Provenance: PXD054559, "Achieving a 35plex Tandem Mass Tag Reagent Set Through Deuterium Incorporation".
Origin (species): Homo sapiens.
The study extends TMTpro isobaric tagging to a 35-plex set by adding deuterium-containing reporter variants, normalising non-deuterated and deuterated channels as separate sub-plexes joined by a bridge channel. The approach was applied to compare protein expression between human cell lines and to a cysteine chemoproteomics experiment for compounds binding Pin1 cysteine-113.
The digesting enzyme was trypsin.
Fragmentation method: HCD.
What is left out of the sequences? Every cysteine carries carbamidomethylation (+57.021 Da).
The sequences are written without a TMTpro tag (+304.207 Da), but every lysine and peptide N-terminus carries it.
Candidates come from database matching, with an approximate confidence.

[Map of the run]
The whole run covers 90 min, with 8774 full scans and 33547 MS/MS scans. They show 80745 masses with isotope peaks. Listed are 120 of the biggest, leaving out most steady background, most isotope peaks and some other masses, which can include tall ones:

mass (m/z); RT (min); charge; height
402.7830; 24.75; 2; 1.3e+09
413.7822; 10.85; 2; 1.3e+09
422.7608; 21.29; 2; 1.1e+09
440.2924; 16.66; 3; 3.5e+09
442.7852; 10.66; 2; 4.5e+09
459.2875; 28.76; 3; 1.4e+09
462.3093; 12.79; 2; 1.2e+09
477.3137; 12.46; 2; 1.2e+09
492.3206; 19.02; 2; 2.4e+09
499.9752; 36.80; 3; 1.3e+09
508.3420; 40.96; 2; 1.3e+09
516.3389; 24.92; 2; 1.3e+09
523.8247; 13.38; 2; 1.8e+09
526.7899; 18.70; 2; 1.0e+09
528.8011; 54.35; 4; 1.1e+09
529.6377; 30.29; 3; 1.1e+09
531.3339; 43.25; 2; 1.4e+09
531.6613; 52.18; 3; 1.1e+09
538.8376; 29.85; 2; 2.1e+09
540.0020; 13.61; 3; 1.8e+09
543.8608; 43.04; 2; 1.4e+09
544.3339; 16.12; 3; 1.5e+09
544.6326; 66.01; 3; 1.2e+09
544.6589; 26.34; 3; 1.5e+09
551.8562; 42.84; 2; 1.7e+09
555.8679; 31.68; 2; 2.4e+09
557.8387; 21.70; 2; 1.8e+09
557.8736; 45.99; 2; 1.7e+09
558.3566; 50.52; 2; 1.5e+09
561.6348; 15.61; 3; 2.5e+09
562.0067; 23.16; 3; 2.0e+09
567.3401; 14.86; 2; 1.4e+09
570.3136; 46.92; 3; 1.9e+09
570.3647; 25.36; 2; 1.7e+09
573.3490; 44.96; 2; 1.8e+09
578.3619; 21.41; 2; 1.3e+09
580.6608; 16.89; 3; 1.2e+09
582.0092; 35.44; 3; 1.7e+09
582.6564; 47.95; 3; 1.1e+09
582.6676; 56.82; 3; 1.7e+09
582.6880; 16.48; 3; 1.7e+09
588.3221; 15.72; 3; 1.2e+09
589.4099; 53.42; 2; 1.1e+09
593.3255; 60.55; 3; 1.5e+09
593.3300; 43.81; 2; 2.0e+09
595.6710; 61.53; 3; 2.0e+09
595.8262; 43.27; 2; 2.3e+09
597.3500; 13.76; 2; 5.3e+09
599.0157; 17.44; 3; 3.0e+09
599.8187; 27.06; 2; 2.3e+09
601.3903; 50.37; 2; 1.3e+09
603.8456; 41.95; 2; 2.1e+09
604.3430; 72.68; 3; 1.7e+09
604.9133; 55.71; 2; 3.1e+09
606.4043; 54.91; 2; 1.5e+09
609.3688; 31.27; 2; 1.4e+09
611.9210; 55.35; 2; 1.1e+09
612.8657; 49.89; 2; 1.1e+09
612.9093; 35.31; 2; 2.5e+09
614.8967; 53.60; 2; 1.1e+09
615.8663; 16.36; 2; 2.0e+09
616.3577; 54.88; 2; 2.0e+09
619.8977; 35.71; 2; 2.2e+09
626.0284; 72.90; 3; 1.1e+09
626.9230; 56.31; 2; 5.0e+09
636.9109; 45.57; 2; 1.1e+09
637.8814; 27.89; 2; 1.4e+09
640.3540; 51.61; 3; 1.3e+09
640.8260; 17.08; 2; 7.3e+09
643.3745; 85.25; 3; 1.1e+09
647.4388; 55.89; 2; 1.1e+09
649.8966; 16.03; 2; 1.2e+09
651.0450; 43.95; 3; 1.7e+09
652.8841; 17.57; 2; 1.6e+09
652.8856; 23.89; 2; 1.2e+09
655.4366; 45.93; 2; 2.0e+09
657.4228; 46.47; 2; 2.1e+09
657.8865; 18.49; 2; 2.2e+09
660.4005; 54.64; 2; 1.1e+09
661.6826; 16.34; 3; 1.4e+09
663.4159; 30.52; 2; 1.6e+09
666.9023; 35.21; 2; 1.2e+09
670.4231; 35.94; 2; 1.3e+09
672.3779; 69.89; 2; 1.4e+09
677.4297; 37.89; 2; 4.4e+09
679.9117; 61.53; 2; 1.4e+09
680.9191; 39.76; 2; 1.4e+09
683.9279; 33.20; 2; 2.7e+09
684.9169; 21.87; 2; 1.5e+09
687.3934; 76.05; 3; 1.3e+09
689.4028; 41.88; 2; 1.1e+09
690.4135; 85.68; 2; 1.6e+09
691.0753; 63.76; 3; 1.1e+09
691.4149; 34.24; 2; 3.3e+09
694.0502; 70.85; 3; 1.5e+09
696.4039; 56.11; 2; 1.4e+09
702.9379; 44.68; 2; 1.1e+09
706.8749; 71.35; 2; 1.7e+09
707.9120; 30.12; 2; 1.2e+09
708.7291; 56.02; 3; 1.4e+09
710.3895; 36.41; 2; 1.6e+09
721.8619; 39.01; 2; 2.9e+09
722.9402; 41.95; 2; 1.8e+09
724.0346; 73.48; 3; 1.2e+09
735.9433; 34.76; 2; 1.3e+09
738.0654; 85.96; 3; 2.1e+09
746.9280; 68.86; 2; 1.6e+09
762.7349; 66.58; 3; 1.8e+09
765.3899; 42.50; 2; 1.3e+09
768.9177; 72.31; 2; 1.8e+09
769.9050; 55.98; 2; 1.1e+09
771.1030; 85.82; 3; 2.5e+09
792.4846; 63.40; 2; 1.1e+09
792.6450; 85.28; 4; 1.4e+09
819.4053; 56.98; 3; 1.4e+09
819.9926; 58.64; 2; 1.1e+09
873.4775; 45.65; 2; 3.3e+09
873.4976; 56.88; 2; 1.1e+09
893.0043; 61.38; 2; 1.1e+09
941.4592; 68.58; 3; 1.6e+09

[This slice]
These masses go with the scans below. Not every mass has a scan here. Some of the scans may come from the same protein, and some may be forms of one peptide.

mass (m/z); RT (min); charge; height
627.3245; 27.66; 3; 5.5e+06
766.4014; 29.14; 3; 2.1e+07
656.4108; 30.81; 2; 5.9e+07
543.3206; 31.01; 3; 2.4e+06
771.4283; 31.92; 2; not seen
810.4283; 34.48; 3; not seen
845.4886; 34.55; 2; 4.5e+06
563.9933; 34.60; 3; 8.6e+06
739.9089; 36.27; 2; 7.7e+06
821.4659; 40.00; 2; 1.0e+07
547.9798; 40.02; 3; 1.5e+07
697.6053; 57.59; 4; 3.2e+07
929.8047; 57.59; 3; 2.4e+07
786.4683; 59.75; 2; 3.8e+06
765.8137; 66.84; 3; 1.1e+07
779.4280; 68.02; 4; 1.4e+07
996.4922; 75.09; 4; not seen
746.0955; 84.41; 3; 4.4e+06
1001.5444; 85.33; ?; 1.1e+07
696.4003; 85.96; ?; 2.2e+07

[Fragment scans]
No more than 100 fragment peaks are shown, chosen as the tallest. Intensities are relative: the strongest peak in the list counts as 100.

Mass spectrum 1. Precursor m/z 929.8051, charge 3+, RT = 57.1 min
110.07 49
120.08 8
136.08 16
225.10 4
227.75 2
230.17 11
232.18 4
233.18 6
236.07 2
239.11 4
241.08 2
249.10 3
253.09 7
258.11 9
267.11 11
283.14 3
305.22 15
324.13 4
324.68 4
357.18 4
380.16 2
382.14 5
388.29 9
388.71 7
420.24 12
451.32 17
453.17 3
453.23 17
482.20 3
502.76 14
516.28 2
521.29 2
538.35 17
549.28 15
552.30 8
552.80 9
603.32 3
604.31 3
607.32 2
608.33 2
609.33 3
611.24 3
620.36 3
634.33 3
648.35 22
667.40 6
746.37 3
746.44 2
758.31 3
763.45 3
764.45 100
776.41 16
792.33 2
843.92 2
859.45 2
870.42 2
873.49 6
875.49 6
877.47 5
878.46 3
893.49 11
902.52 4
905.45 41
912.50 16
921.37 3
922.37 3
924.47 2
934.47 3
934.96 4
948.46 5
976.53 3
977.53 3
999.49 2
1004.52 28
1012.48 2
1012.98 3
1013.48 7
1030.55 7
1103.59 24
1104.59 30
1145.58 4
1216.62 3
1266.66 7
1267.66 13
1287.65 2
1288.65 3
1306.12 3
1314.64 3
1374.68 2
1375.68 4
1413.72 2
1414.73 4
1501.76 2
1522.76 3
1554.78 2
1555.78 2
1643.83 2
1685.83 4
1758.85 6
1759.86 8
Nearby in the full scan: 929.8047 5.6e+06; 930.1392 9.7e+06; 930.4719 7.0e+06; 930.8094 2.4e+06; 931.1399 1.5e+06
Suggested sequence: DEVQEVVYFSAADHEPESK 0.99
Protein: Secernin-1 (SCRN1, Q12765)
Annotated peaks:
  451.32 y1+
  538.35 y2+
  667.40 y3+
  764.45 y4+
  893.49 y5+
  1030.55 y6+
  1145.58 y7+
  1216.62 y8+
  1287.65 y9+
  1374.68 y10+
  420.24 b1+
  549.28 b2+
  648.35 b3+
  776.41 b4+
  905.45 b5+
  1004.52 b6+
  1103.59 b7+
  1266.66 b8+
  1413.72 b9+
  1012.48 b15++
  746.44 y4-H2O+
  1554.78 b11-NH3+
  521.29 a2+
  620.36 a3+
  976.53 a6+
  225.10 int. DH-CO
  239.11 int. HE-CO
  249.10 int. HE-H2O
  253.09 int. DH
  258.11 int. QE
  267.11 int. HE
  324.13 int. ADH
  357.18 int. EVQ
  382.14 int. DHE
  453.17 int. ADHE
  110.07 imm(H)
  120.08 imm(F)
  136.08 imm(Y)
  305.22 whole tag
  977.53 a6+ iso1
  1012.98 b15++ iso1
  1013.48 b15++ iso2
  1104.59 b7+ iso1
  1288.65 y9+ iso1
  1555.78 b11-NH3+ iso1

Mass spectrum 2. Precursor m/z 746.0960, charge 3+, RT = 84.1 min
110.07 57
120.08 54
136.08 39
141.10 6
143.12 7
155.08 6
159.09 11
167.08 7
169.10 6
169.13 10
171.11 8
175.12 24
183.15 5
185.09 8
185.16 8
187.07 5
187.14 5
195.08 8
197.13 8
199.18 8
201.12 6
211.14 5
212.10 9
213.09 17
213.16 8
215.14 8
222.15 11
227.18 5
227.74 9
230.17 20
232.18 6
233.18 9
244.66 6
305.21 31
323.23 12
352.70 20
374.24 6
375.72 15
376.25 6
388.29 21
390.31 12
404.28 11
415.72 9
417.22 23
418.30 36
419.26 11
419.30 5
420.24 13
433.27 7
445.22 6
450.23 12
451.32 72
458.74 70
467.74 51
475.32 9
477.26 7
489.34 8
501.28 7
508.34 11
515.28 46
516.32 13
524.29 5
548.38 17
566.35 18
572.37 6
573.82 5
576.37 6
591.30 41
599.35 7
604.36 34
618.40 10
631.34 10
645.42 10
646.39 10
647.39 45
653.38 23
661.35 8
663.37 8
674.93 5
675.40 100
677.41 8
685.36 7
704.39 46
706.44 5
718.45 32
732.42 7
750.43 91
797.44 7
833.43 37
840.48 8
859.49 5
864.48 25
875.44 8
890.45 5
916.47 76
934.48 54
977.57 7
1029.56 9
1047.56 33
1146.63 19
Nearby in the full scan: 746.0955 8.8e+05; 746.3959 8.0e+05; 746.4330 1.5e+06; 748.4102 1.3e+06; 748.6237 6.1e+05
Suggested sequence: GDNLETLVLLNPSDK 0.99
Protein: Microtubule-associated protein 1S (MAP1S, Q66K74)
Annotated peaks:
  451.32 y1+
  566.35 y2+
  653.38 y3+
  750.43 y4+
  375.72 y4++
  864.48 y5+
  977.57 y6+
  477.26 b2+
  591.30 b3+
  704.39 b4+
  833.43 b5+
  934.48 b6+
  1047.56 b7+
  1146.63 b8+
  732.42 y4-H2O+
  916.47 b6-H2O+
  1029.56 b7-H2O+
  305.21 whole tag

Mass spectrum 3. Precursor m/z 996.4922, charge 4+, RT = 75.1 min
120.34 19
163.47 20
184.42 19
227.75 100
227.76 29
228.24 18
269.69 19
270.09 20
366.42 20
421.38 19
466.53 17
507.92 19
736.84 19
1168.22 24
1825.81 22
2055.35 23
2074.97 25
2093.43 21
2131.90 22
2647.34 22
Suggested sequence: none found

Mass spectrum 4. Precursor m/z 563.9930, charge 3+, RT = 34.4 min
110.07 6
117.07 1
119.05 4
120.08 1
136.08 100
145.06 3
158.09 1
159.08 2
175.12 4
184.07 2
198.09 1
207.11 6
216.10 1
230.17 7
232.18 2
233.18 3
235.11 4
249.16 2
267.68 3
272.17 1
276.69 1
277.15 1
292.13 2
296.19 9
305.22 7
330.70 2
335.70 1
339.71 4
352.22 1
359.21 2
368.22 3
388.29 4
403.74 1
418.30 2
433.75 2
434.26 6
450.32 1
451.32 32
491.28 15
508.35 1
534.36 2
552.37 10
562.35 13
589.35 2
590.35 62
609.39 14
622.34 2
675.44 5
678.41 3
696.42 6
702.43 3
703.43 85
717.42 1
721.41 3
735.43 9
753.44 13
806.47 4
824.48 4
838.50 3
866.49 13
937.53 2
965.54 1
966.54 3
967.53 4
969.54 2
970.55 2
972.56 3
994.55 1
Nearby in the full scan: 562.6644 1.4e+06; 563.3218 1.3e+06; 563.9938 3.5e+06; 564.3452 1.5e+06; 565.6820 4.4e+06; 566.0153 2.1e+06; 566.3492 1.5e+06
Suggested sequence: EGVLYAGSGTK 0.99
Protein: DNA-binding protein SMUBP-2 (IGHMBP2, P38935)
Annotated peaks:
  451.32 y1+
  552.37 y2+
  276.69 y2++
  609.39 y3+
  696.42 y4+
  753.44 y5+
  824.48 y6+
  434.26 b1+
  491.28 b2+
  590.35 b3+
  703.43 b4+
  866.49 b5+
  937.53 b6+
  994.55 b7+
  534.36 y2-H2O+
  267.68 y2-H2O++
  296.19 y3-H2O++
  678.41 y4-H2O+
  339.71 y4-H2O++
  735.43 y5-H2O+
  368.22 y5-H2O++
  806.47 y6-H2O+
  403.74 y6-H2O++
  969.54 y7-H2O+
  562.35 a3+
  675.44 a4+
  838.50 a5+
  117.07 int. GS-CO
  145.06 int. GS
  159.08 int. GT
  198.09 int. AGS-H2O
  207.11 int. YA-CO
  216.10 int. AGS
  235.11 int. YA
  249.16 int. LY-CO
  277.15 int. LY
  292.13 int. YAG
  136.08 imm(Y)
  305.22 whole tag
  970.55 y7-H2O+ iso1

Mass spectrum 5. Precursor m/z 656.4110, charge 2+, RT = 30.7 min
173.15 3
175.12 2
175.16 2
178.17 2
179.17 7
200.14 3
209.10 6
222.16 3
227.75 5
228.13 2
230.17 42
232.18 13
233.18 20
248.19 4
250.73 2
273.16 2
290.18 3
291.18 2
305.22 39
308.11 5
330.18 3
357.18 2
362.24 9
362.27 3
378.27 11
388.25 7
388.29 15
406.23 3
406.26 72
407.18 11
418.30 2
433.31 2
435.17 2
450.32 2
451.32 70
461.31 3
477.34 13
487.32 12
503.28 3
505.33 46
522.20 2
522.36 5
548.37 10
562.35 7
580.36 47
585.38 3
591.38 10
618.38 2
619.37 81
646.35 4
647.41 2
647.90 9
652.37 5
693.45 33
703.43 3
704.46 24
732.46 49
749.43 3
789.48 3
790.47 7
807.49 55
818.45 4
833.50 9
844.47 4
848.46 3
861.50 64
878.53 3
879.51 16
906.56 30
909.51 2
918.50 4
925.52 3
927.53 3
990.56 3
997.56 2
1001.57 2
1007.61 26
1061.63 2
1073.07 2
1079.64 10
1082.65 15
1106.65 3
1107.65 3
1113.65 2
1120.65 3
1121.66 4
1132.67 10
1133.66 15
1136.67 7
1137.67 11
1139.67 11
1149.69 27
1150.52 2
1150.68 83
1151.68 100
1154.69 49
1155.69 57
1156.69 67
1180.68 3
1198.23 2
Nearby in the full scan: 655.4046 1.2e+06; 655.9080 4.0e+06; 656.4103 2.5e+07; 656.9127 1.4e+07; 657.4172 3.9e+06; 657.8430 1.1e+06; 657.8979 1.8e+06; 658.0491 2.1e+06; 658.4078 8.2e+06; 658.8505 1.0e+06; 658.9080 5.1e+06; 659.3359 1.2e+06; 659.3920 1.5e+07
Suggested sequence: unassigned

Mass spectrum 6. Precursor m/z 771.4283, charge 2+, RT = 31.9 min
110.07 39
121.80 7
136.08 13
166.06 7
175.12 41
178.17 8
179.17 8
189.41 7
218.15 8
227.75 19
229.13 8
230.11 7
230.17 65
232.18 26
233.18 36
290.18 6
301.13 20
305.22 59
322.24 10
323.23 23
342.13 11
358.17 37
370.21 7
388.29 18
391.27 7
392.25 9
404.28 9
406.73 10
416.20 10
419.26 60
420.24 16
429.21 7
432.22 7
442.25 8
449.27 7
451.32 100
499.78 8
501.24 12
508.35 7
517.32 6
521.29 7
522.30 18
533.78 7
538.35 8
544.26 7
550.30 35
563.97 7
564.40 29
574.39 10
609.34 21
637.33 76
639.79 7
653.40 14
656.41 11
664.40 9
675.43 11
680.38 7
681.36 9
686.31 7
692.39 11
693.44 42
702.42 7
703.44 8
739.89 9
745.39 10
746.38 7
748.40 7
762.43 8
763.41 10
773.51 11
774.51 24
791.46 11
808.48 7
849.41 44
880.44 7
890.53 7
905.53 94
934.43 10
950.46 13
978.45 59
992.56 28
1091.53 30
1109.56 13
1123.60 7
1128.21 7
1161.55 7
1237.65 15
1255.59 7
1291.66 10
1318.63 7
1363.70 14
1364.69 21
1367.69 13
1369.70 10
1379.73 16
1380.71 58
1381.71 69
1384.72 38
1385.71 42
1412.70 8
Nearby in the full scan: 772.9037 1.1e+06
Suggested sequence: NMSPDEIK 0.99
Protein: SAP30-binding protein (SAP30BP, Q9UHR5)
Annotated peaks:
  451.32 y1+
  564.40 y2+
  693.44 y3+
  808.48 y4+
  905.53 y5+
  992.56 y6+
  1123.60 y7+
  419.26 b1+
  550.30 b2+
  637.33 b3+
  849.41 b5+
  978.45 b6+
  1091.53 b7+
  675.43 y3-H2O+
  791.46 y4-NH3+
  391.27 a1+
  522.30 a2+
  609.34 a3+
  950.46 a6+
  762.43 precursor-H2O++
  342.13 int. PDE
  305.22 whole tag

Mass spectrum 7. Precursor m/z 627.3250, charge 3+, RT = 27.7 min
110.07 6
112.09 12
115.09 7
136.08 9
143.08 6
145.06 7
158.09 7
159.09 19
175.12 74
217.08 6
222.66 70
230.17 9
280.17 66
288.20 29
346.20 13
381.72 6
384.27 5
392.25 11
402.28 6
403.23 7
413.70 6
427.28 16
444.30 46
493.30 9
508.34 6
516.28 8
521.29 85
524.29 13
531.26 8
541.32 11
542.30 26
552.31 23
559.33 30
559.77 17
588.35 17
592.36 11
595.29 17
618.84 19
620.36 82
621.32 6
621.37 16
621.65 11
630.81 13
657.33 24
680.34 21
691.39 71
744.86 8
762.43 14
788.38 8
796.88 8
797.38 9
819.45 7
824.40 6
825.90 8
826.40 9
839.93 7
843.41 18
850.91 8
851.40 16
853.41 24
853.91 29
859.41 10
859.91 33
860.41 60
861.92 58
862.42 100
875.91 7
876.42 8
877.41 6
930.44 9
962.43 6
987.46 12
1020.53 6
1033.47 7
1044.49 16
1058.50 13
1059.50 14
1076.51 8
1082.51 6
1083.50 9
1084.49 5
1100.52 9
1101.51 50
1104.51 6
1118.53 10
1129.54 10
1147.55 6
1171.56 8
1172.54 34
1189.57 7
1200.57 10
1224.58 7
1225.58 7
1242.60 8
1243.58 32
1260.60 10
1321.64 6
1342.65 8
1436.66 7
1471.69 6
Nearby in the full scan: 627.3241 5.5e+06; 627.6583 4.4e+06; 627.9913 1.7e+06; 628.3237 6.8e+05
Suggested sequence: SEVAAGGGSWDDRLR 0.99
Protein: Microtubule-associated protein 1S (MAP1S, Q66K74)
Annotated peaks:
  175.12 y1+
  288.20 y2+
  444.30 y3+
  222.66 y3++
  559.33 y4+
  280.17 y4++
  531.26 y9++
  1118.53 y10+
  559.77 y10++
  1189.57 y11+
  595.29 y11++
  1260.60 y12+
  630.81 y12++
  680.34 y13++
  744.86 y14++
  392.25 b1+
  521.29 b2+
  620.36 b3+
  691.39 b4+
  762.43 b5+
  819.45 b6+
  1020.53 b9+
  1321.64 b11+
  1436.66 b12+
  796.88 b13++
  158.09 y1-NH3+
  427.28 y3-NH3+
  541.32 y4-H2O+
  542.30 y4-NH3+
  657.33 y5-NH3+
  843.41 y6-NH3+
  930.44 y7-NH3+
  987.46 y8-NH3+
  1044.49 y9-NH3+
  1100.52 y10-H2O+
  1101.51 y10-NH3+
  1171.56 y11-H2O+
  1172.54 y11-NH3+
  1242.60 y12-H2O+
  1243.58 y12-NH3+
  1342.65 y13-NH3+
  1471.69 y14-NH3+
  788.38 b13-NH3++
  493.30 a2+
  592.36 a3+
  621.32 precursor-H2O+++
  621.65 precursor-NH3+++
  115.09 int. AA-CO
  143.08 int. AA
  145.06 int. GS
  112.09 imm(R-NH3)
  159.09 imm(W)
  797.38 b13++ iso1

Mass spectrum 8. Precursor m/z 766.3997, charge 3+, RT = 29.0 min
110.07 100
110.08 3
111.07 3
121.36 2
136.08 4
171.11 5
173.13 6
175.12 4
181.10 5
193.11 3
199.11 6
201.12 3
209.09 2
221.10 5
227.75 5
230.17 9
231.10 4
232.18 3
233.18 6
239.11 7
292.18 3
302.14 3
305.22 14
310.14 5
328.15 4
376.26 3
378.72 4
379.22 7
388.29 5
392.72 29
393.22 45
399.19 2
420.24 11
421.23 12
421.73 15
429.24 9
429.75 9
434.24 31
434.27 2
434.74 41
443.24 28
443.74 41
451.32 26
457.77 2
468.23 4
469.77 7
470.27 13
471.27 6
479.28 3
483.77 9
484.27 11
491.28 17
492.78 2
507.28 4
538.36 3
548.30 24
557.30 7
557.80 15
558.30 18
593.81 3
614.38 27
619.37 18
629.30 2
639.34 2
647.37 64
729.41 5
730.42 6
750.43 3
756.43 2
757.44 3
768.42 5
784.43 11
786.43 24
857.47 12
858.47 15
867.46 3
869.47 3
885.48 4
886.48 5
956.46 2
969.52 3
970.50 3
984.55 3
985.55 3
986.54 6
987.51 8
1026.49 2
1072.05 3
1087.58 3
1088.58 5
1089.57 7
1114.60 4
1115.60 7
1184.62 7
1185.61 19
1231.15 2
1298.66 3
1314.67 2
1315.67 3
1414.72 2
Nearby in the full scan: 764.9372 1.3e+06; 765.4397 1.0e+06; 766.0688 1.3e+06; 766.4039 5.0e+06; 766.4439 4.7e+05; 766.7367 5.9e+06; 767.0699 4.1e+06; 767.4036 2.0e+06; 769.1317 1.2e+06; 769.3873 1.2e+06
Suggested sequence: ADGVHTVEPTEAGDYK 0.99
Protein: Transmembrane emp24 domain-containing protein 1 (TMED1, Q13445)
Annotated peaks:
  451.32 y1+
  614.38 y2+
  729.41 y3+
  786.43 y4+
  857.47 y5+
  429.24 y5++
  1087.58 y7+
  1184.62 y8+
  376.26 b1+
  491.28 b2+
  548.30 b3+
  647.37 b4+
  784.43 b5+
  392.72 b5++
  885.48 b6+
  443.24 b6++
  984.55 b7+
  492.78 b7++
  557.30 b8++
  768.42 y4-H2O+
  420.24 y5-H2O++
  867.46 b6-H2O+
  434.24 b6-H2O++
  483.77 b7-H2O++
  619.37 a4+
  756.43 a5+
  171.11 int. PT-CO
  173.13 int. TV-CO
  181.10 int. PT-H2O
  199.11 int. PT
  201.12 int. TV
  221.10 int. HT-H2O
  231.10 int. TE
  239.11 int. HT
  302.14 int. TEA
  310.14 int. EPT-H2O
  328.15 int. EPT
  399.19 int. PTEA
  110.07 imm(H)
  136.08 imm(Y)
  305.22 whole tag
  429.75 y5++ iso1
  886.48 b6+ iso1
  985.55 b7+ iso1

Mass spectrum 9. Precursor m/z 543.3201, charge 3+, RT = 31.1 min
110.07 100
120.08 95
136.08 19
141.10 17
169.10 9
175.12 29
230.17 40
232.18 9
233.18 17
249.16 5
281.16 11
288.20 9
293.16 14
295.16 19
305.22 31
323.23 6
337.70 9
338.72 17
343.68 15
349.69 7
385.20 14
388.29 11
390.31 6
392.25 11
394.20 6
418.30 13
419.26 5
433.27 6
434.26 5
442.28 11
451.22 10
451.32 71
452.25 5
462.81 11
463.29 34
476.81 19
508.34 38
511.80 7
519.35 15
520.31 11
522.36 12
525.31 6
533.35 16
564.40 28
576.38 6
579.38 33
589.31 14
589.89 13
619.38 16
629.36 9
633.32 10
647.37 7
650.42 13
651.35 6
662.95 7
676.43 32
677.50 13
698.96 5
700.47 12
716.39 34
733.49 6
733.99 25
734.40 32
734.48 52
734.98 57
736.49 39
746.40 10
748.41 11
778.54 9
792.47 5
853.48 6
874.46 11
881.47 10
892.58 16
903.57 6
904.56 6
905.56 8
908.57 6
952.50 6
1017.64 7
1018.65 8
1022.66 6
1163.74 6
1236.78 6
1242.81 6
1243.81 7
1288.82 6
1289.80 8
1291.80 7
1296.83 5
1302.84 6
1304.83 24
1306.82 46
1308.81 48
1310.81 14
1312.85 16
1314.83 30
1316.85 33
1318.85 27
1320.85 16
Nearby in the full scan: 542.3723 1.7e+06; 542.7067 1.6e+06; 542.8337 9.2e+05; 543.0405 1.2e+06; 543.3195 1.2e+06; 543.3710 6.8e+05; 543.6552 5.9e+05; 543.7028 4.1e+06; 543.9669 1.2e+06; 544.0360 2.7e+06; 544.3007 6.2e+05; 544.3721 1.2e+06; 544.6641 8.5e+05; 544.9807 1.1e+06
Suggested sequence: SAPSSFAPAGK 0.90
Protein: Proline and serine-rich protein 2 (PROSER2, Q86WR7)
Annotated peaks:
  451.32 y1+
  508.34 y2+
  579.38 y3+
  676.43 y4+
  338.72 y4++
  392.25 b1+
  463.29 b2+
  647.37 b4+
  734.40 b5+
  881.47 b6+
  952.50 b7+
  629.36 b4-H2O+
  716.39 b5-H2O+
  619.38 a4+
  853.48 a6+
  120.08 imm(F)
  305.22 whole tag

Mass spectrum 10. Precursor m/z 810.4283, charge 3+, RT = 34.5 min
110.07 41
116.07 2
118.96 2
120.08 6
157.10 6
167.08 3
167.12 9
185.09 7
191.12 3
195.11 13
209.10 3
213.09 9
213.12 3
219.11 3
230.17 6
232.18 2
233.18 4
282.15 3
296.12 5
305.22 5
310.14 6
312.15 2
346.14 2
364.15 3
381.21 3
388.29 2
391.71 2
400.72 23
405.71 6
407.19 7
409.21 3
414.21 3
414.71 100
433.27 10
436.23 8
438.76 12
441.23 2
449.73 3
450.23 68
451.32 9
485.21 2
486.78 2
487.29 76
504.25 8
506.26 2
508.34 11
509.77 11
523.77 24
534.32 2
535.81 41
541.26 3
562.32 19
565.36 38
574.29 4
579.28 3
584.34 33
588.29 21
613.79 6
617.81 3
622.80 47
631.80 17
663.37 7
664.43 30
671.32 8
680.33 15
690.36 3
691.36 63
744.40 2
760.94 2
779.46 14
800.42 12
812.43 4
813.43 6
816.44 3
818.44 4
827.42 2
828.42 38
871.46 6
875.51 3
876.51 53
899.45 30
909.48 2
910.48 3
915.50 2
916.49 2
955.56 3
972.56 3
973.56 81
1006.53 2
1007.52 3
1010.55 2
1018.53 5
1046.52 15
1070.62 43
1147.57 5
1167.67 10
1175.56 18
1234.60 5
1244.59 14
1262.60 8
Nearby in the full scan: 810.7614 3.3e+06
Suggested sequence: QEEHAFESPPPPDVGGK 0.99
Protein: Protrudin (ZFYVE27, Q5T4F4)
Annotated peaks:
  451.32 y1+
  508.34 y2+
  565.36 y3+
  664.43 y4+
  779.46 y5+
  876.51 y6+
  438.76 y6++
  973.56 y7+
  487.29 y7++
  1070.62 y8+
  535.81 y8++
  1167.67 y9+
  584.34 y9++
  433.27 b1+
  562.32 b2+
  691.36 b3+
  828.42 b4+
  414.71 b4++
  899.45 b5+
  450.23 b5++
  1046.52 b6+
  523.77 b6++
  1175.56 b7+
  588.29 b7++
  1262.60 b8+
  631.80 b8++
  680.33 b9++
  955.56 y7-H2O+
  405.71 b4-H2O++
  441.23 b5-H2O++
  579.28 b7-H2O++
  1244.59 b8-H2O+
  622.80 b8-H2O++
  671.32 b9-H2O++
  534.32 a2+
  663.37 a3+
  800.42 a4+
  871.46 a5+
  1018.53 a6+
  1147.57 a7+
  1234.60 a8+
  157.10 int. VG
  167.08 int. SP-H2O
  167.12 int. PP-CO
  185.09 int. SP
  191.12 int. AF-CO
  195.11 int. PP
  209.10 int. HA
  213.09 int. PD
  219.11 int. AF
  282.15 int. SPP
  310.14 int. PPD
  312.15 int. PDV
  346.14 int. FES-H2O
  364.15 int. FES
  407.19 int. PPPD
  409.21 int. PPDV
  485.21 int. EHAF
  504.25 int. PPPPD
  110.07 imm(H)
  120.08 imm(F)
  305.22 whole tag

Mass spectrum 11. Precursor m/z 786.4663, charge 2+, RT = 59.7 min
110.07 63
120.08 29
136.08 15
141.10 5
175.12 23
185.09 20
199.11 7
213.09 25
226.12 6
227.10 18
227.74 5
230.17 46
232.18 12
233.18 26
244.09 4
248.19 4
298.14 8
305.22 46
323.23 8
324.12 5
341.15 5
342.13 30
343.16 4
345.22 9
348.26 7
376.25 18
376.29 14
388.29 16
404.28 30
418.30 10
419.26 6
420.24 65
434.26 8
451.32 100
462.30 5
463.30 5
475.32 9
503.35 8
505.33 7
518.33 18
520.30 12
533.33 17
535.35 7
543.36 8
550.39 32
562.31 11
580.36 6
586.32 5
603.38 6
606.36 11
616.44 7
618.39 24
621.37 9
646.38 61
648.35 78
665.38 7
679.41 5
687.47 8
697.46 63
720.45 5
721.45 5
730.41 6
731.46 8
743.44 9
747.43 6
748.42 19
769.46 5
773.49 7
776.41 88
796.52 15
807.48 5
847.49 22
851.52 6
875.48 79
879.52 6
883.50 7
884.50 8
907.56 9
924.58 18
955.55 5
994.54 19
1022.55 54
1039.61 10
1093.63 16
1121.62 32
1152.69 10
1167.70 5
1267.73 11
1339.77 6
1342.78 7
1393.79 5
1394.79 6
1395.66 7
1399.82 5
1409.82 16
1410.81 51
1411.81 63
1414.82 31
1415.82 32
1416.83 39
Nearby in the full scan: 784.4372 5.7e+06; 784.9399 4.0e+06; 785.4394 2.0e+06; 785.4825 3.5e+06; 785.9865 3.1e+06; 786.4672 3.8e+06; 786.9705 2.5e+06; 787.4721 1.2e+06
Suggested sequence: DIDQVFVK 0.99
Protein: DNA-binding protein SMUBP-2 (IGHMBP2, P38935)
Annotated peaks:
  451.32 y1+
  550.39 y2+
  697.46 y3+
  796.52 y4+
  924.58 y5+
  1039.61 y6+
  1152.69 y7+
  420.24 b1+
  533.33 b2+
  648.35 b3+
  776.41 b4+
  875.48 b5+
  1022.55 b6+
  1121.62 b7+
  907.56 y5-NH3+
  505.33 a2+
  748.42 a4+
  847.49 a5+
  343.16 int. DQV
  120.08 imm(F)
  305.22 whole tag

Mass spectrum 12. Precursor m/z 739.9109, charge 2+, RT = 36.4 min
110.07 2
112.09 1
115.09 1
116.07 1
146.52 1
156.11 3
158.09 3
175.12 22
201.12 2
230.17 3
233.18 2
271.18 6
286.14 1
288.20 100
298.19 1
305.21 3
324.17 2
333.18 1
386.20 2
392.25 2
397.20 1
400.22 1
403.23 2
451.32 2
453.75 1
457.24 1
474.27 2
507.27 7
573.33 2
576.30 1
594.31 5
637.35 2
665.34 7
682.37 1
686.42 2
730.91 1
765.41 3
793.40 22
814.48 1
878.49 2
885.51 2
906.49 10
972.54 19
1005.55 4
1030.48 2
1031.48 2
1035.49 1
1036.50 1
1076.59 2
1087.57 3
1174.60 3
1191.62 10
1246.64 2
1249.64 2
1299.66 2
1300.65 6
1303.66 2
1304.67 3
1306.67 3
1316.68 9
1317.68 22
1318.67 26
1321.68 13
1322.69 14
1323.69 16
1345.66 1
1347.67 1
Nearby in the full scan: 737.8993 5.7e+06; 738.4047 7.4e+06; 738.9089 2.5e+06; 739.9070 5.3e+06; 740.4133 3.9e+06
Suggested sequence: SDSAQIVADIR 0.99
Protein: DNA-binding protein SMUBP-2 (IGHMBP2, P38935)
Annotated peaks:
  175.12 y1+
  288.20 y2+
  403.23 y3+
  474.27 y4+
  573.33 y5+
  686.42 y6+
  814.48 y7+
  885.51 y8+
  972.54 y9+
  1087.57 y10+
  392.25 b1+
  507.27 b2+
  594.31 b3+
  665.34 b4+
  793.40 b5+
  906.49 b6+
  1005.55 b7+
  1076.59 b8+
  1191.62 b9+
  158.09 y1-NH3+
  271.18 y2-NH3+
  386.20 y3-NH3+
  457.24 y4-NH3+
  576.30 b3-H2O+
  1174.60 b9-NH3+
  637.35 a4+
  765.41 a5+
  878.49 a6+
  730.91 precursor-H2O++
  286.14 int. VAD
  400.22 int. SAQI
  112.09 imm(R-NH3)
  305.21 whole tag

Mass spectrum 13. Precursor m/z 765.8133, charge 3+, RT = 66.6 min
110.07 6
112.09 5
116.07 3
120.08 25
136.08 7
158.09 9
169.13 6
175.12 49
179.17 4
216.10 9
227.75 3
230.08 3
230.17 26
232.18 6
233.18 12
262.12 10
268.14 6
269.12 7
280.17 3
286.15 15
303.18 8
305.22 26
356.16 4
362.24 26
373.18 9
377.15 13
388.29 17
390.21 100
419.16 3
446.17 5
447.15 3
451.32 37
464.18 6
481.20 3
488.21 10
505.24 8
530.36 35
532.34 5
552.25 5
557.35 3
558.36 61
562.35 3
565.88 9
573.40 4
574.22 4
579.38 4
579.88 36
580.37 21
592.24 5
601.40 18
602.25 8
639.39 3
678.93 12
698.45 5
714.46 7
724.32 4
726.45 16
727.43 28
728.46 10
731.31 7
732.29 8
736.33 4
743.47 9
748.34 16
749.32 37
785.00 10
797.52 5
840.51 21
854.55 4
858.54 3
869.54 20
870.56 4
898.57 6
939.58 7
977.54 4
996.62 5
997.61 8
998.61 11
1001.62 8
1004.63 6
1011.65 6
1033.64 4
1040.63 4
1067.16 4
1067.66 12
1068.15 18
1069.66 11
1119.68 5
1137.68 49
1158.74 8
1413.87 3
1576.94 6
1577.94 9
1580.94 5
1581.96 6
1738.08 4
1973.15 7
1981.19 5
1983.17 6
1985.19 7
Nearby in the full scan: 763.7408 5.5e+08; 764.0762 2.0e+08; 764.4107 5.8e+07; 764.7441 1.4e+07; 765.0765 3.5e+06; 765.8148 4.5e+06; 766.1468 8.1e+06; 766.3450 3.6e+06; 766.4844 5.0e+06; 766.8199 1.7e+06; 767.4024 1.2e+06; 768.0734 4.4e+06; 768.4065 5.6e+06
Suggested sequence: GPVPAKPTVLFEK 0.99
Protein: Microtubule-associated protein 1S (MAP1S, Q66K74)
Annotated peaks:
  451.32 y1+
  580.37 y2+
  727.43 y3+
  840.51 y4+
  939.58 y5+
  1040.63 y6+
  1137.68 y7+
  1738.08 y10+
  869.54 y10++
  362.24 b1+
  558.36 b3+
  726.45 b5+
  1158.74 b6+
  579.88 b6++
  678.93 b8++
  728.46 b9++
  785.00 b10++
  858.54 b11++
  562.35 y2-H2O+
  1119.68 y7-H2O+
  530.36 a3+
  698.45 a5+
  601.40 int. PAK
  797.52 int. PVPAK
  898.57 int. PAKPTV
  120.08 imm(F)
  305.22 whole tag

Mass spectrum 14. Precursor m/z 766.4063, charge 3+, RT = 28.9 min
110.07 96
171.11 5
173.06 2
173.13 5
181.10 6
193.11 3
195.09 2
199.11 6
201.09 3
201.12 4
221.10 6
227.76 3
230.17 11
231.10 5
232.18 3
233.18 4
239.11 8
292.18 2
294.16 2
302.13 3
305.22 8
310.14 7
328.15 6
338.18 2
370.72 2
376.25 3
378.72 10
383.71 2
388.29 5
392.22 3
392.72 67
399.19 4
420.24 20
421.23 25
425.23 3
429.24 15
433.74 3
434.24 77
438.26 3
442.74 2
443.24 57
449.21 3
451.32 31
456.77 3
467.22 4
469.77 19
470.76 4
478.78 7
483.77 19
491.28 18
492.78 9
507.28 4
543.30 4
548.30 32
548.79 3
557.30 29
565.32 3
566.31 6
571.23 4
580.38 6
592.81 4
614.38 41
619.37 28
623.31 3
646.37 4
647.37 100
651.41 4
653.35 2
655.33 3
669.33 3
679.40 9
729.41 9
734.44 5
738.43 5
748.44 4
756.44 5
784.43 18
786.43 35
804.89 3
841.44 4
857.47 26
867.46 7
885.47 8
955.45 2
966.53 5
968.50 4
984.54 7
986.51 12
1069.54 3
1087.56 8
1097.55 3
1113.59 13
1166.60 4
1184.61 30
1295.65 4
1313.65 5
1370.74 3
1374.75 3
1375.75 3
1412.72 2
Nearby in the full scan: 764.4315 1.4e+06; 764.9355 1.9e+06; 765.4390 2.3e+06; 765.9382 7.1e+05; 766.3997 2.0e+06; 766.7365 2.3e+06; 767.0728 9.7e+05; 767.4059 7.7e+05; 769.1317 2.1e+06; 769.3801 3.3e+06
Same precursor as scan 8 and at about the same time. Recurring here: that scan's b8++, y1+, y2+, y3+, y4+, y5+, y7+ and y8+.
Suggested sequence: ADGVHTVEPTEAGDYK 0.90
Protein: Transmembrane emp24 domain-containing protein 1 (TMED1, Q13445)
Annotated peaks:
  451.32 y1+
  614.38 y2+
  729.41 y3+
  786.43 y4+
  857.47 y5+
  986.51 y6+
  1087.56 y7+
  1184.61 y8+
  592.81 y8++
  1313.65 y9+
  1412.72 y10+
  376.25 b1+
  491.28 b2+
  548.30 b3+
  647.37 b4+
  784.43 b5+
  392.72 b5++
  885.47 b6+
  443.24 b6++
  984.54 b7+
  492.78 b7++
  1113.59 b8+
  557.30 b8++
  968.50 y6-H2O+
  1069.54 y7-H2O+
  1166.60 y8-H2O+
  1295.65 y9-H2O+
  383.71 b5-H2O++
  867.46 b6-H2O+
  434.24 b6-H2O++
  966.53 b7-H2O+
  483.77 b7-H2O++
  619.37 a4+
  171.11 int. PT-CO
  173.06 int. DG
  173.13 int. TV-CO
  181.10 int. PT-H2O
  199.11 int. PT
  201.09 int. EA
  201.12 int. TV
  221.10 int. HT-H2O
  231.10 int. TE
  239.11 int. HT
  294.16 int. GVH
  302.13 int. TEA
  310.14 int. EPT-H2O
  328.15 int. EPT
  338.18 int. VHT
  399.19 int. PTEA
  467.22 int. HTVE
  571.23 int. PTEAGD
  110.07 imm(H)
  305.22 whole tag

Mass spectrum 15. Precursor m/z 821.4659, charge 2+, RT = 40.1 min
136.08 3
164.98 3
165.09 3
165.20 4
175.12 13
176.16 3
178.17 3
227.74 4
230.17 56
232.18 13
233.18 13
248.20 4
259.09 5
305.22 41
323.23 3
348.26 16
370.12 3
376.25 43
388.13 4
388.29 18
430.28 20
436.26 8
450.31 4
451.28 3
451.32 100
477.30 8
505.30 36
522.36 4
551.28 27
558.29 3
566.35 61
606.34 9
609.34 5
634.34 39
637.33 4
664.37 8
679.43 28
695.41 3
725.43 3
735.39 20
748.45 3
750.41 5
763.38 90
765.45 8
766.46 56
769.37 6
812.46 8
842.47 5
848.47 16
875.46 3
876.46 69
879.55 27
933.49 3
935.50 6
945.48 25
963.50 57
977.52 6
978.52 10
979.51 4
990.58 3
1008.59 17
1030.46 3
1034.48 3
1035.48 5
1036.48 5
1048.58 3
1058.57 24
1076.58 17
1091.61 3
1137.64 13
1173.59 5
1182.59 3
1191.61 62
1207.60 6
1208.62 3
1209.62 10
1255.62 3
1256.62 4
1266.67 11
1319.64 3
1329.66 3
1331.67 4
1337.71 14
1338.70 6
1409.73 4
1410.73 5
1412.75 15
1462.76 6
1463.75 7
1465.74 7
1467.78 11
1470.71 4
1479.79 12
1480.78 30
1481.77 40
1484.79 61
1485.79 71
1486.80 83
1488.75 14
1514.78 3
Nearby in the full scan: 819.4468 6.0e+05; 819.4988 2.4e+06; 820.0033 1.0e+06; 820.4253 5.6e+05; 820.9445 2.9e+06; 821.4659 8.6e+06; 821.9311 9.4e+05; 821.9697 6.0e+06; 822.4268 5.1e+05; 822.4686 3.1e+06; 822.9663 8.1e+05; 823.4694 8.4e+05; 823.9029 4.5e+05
Suggested sequence: AEEELSIDK 0.99
Protein: Eukaryotic translation initiation factor 4 gamma 3 (EIF4G3, O43432)
Annotated peaks:
  451.32 y1+
  566.35 y2+
  679.43 y3+
  766.46 y4+
  879.55 y5+
  1008.59 y6+
  1137.64 y7+
  1266.67 y8+
  376.25 b1+
  505.30 b2+
  634.34 b3+
  763.38 b4+
  876.46 b5+
  963.50 b6+
  1076.58 b7+
  1191.61 b8+
  748.45 y4-H2O+
  990.58 y6-H2O+
  945.48 b6-H2O+
  1058.57 b7-H2O+
  1173.59 b8-H2O+
  348.26 a1+
  477.30 a2+
  606.34 a3+
  735.39 a4+
  848.47 a5+
  935.50 a6+
  812.46 precursor-H2O++
  259.09 int. EE
  370.12 int. EEE-H2O
  388.13 int. EEE
  305.22 whole tag

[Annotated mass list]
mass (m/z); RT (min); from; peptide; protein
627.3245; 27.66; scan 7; SEVAAGGGSWDDRLR; MAP1S
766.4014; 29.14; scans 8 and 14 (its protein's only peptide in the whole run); ADGVHTVEPTEAGDYK; TMED1 (rests on one peptide)
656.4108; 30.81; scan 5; not assigned; -
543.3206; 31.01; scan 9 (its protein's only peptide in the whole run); SAPSSFAPAGK; PROSER2 (rests on one peptide)
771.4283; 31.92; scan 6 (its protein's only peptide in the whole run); NMSPDEIK; SAP30BP (rests on one peptide)
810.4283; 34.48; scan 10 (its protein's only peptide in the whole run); QEEHAFESPPPPDVGGK; ZFYVE27 (rests on one peptide)
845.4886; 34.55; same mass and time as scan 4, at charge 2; EGVLYAGSGTK; IGHMBP2
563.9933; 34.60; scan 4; EGVLYAGSGTK; IGHMBP2
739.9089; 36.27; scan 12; SDSAQIVADIR; IGHMBP2
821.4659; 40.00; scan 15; AEEELSIDK; EIF4G3
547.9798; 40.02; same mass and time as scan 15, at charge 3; AEEELSIDK; EIF4G3
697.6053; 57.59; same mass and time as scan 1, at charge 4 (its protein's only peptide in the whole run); DEVQEVVYFSAADHEPESK; SCRN1 (rests on one peptide)
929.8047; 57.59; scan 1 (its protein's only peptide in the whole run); DEVQEVVYFSAADHEPESK; SCRN1 (rests on one peptide)
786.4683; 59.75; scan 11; DIDQVFVK; IGHMBP2
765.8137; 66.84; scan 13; GPVPAKPTVLFEK; MAP1S
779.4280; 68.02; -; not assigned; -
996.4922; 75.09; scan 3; not assigned; -
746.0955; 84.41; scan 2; GDNLETLVLLNPSDK; MAP1S
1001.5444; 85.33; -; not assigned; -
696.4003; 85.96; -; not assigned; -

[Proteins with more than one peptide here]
- Scans 2, 7 and 13: 3 peptides of Microtubule-associated protein 1S (MAP1S, Q66K74). These scans cover residues 82-96, 313-327 and 375-387 of its 1059 residues.
- Scans 4, 11 and 12: 3 peptides of DNA-binding protein SMUBP-2 (IGHMBP2, P38935). These scans cover residues 287-297, 299-306 and 947-957 of its 993 residues.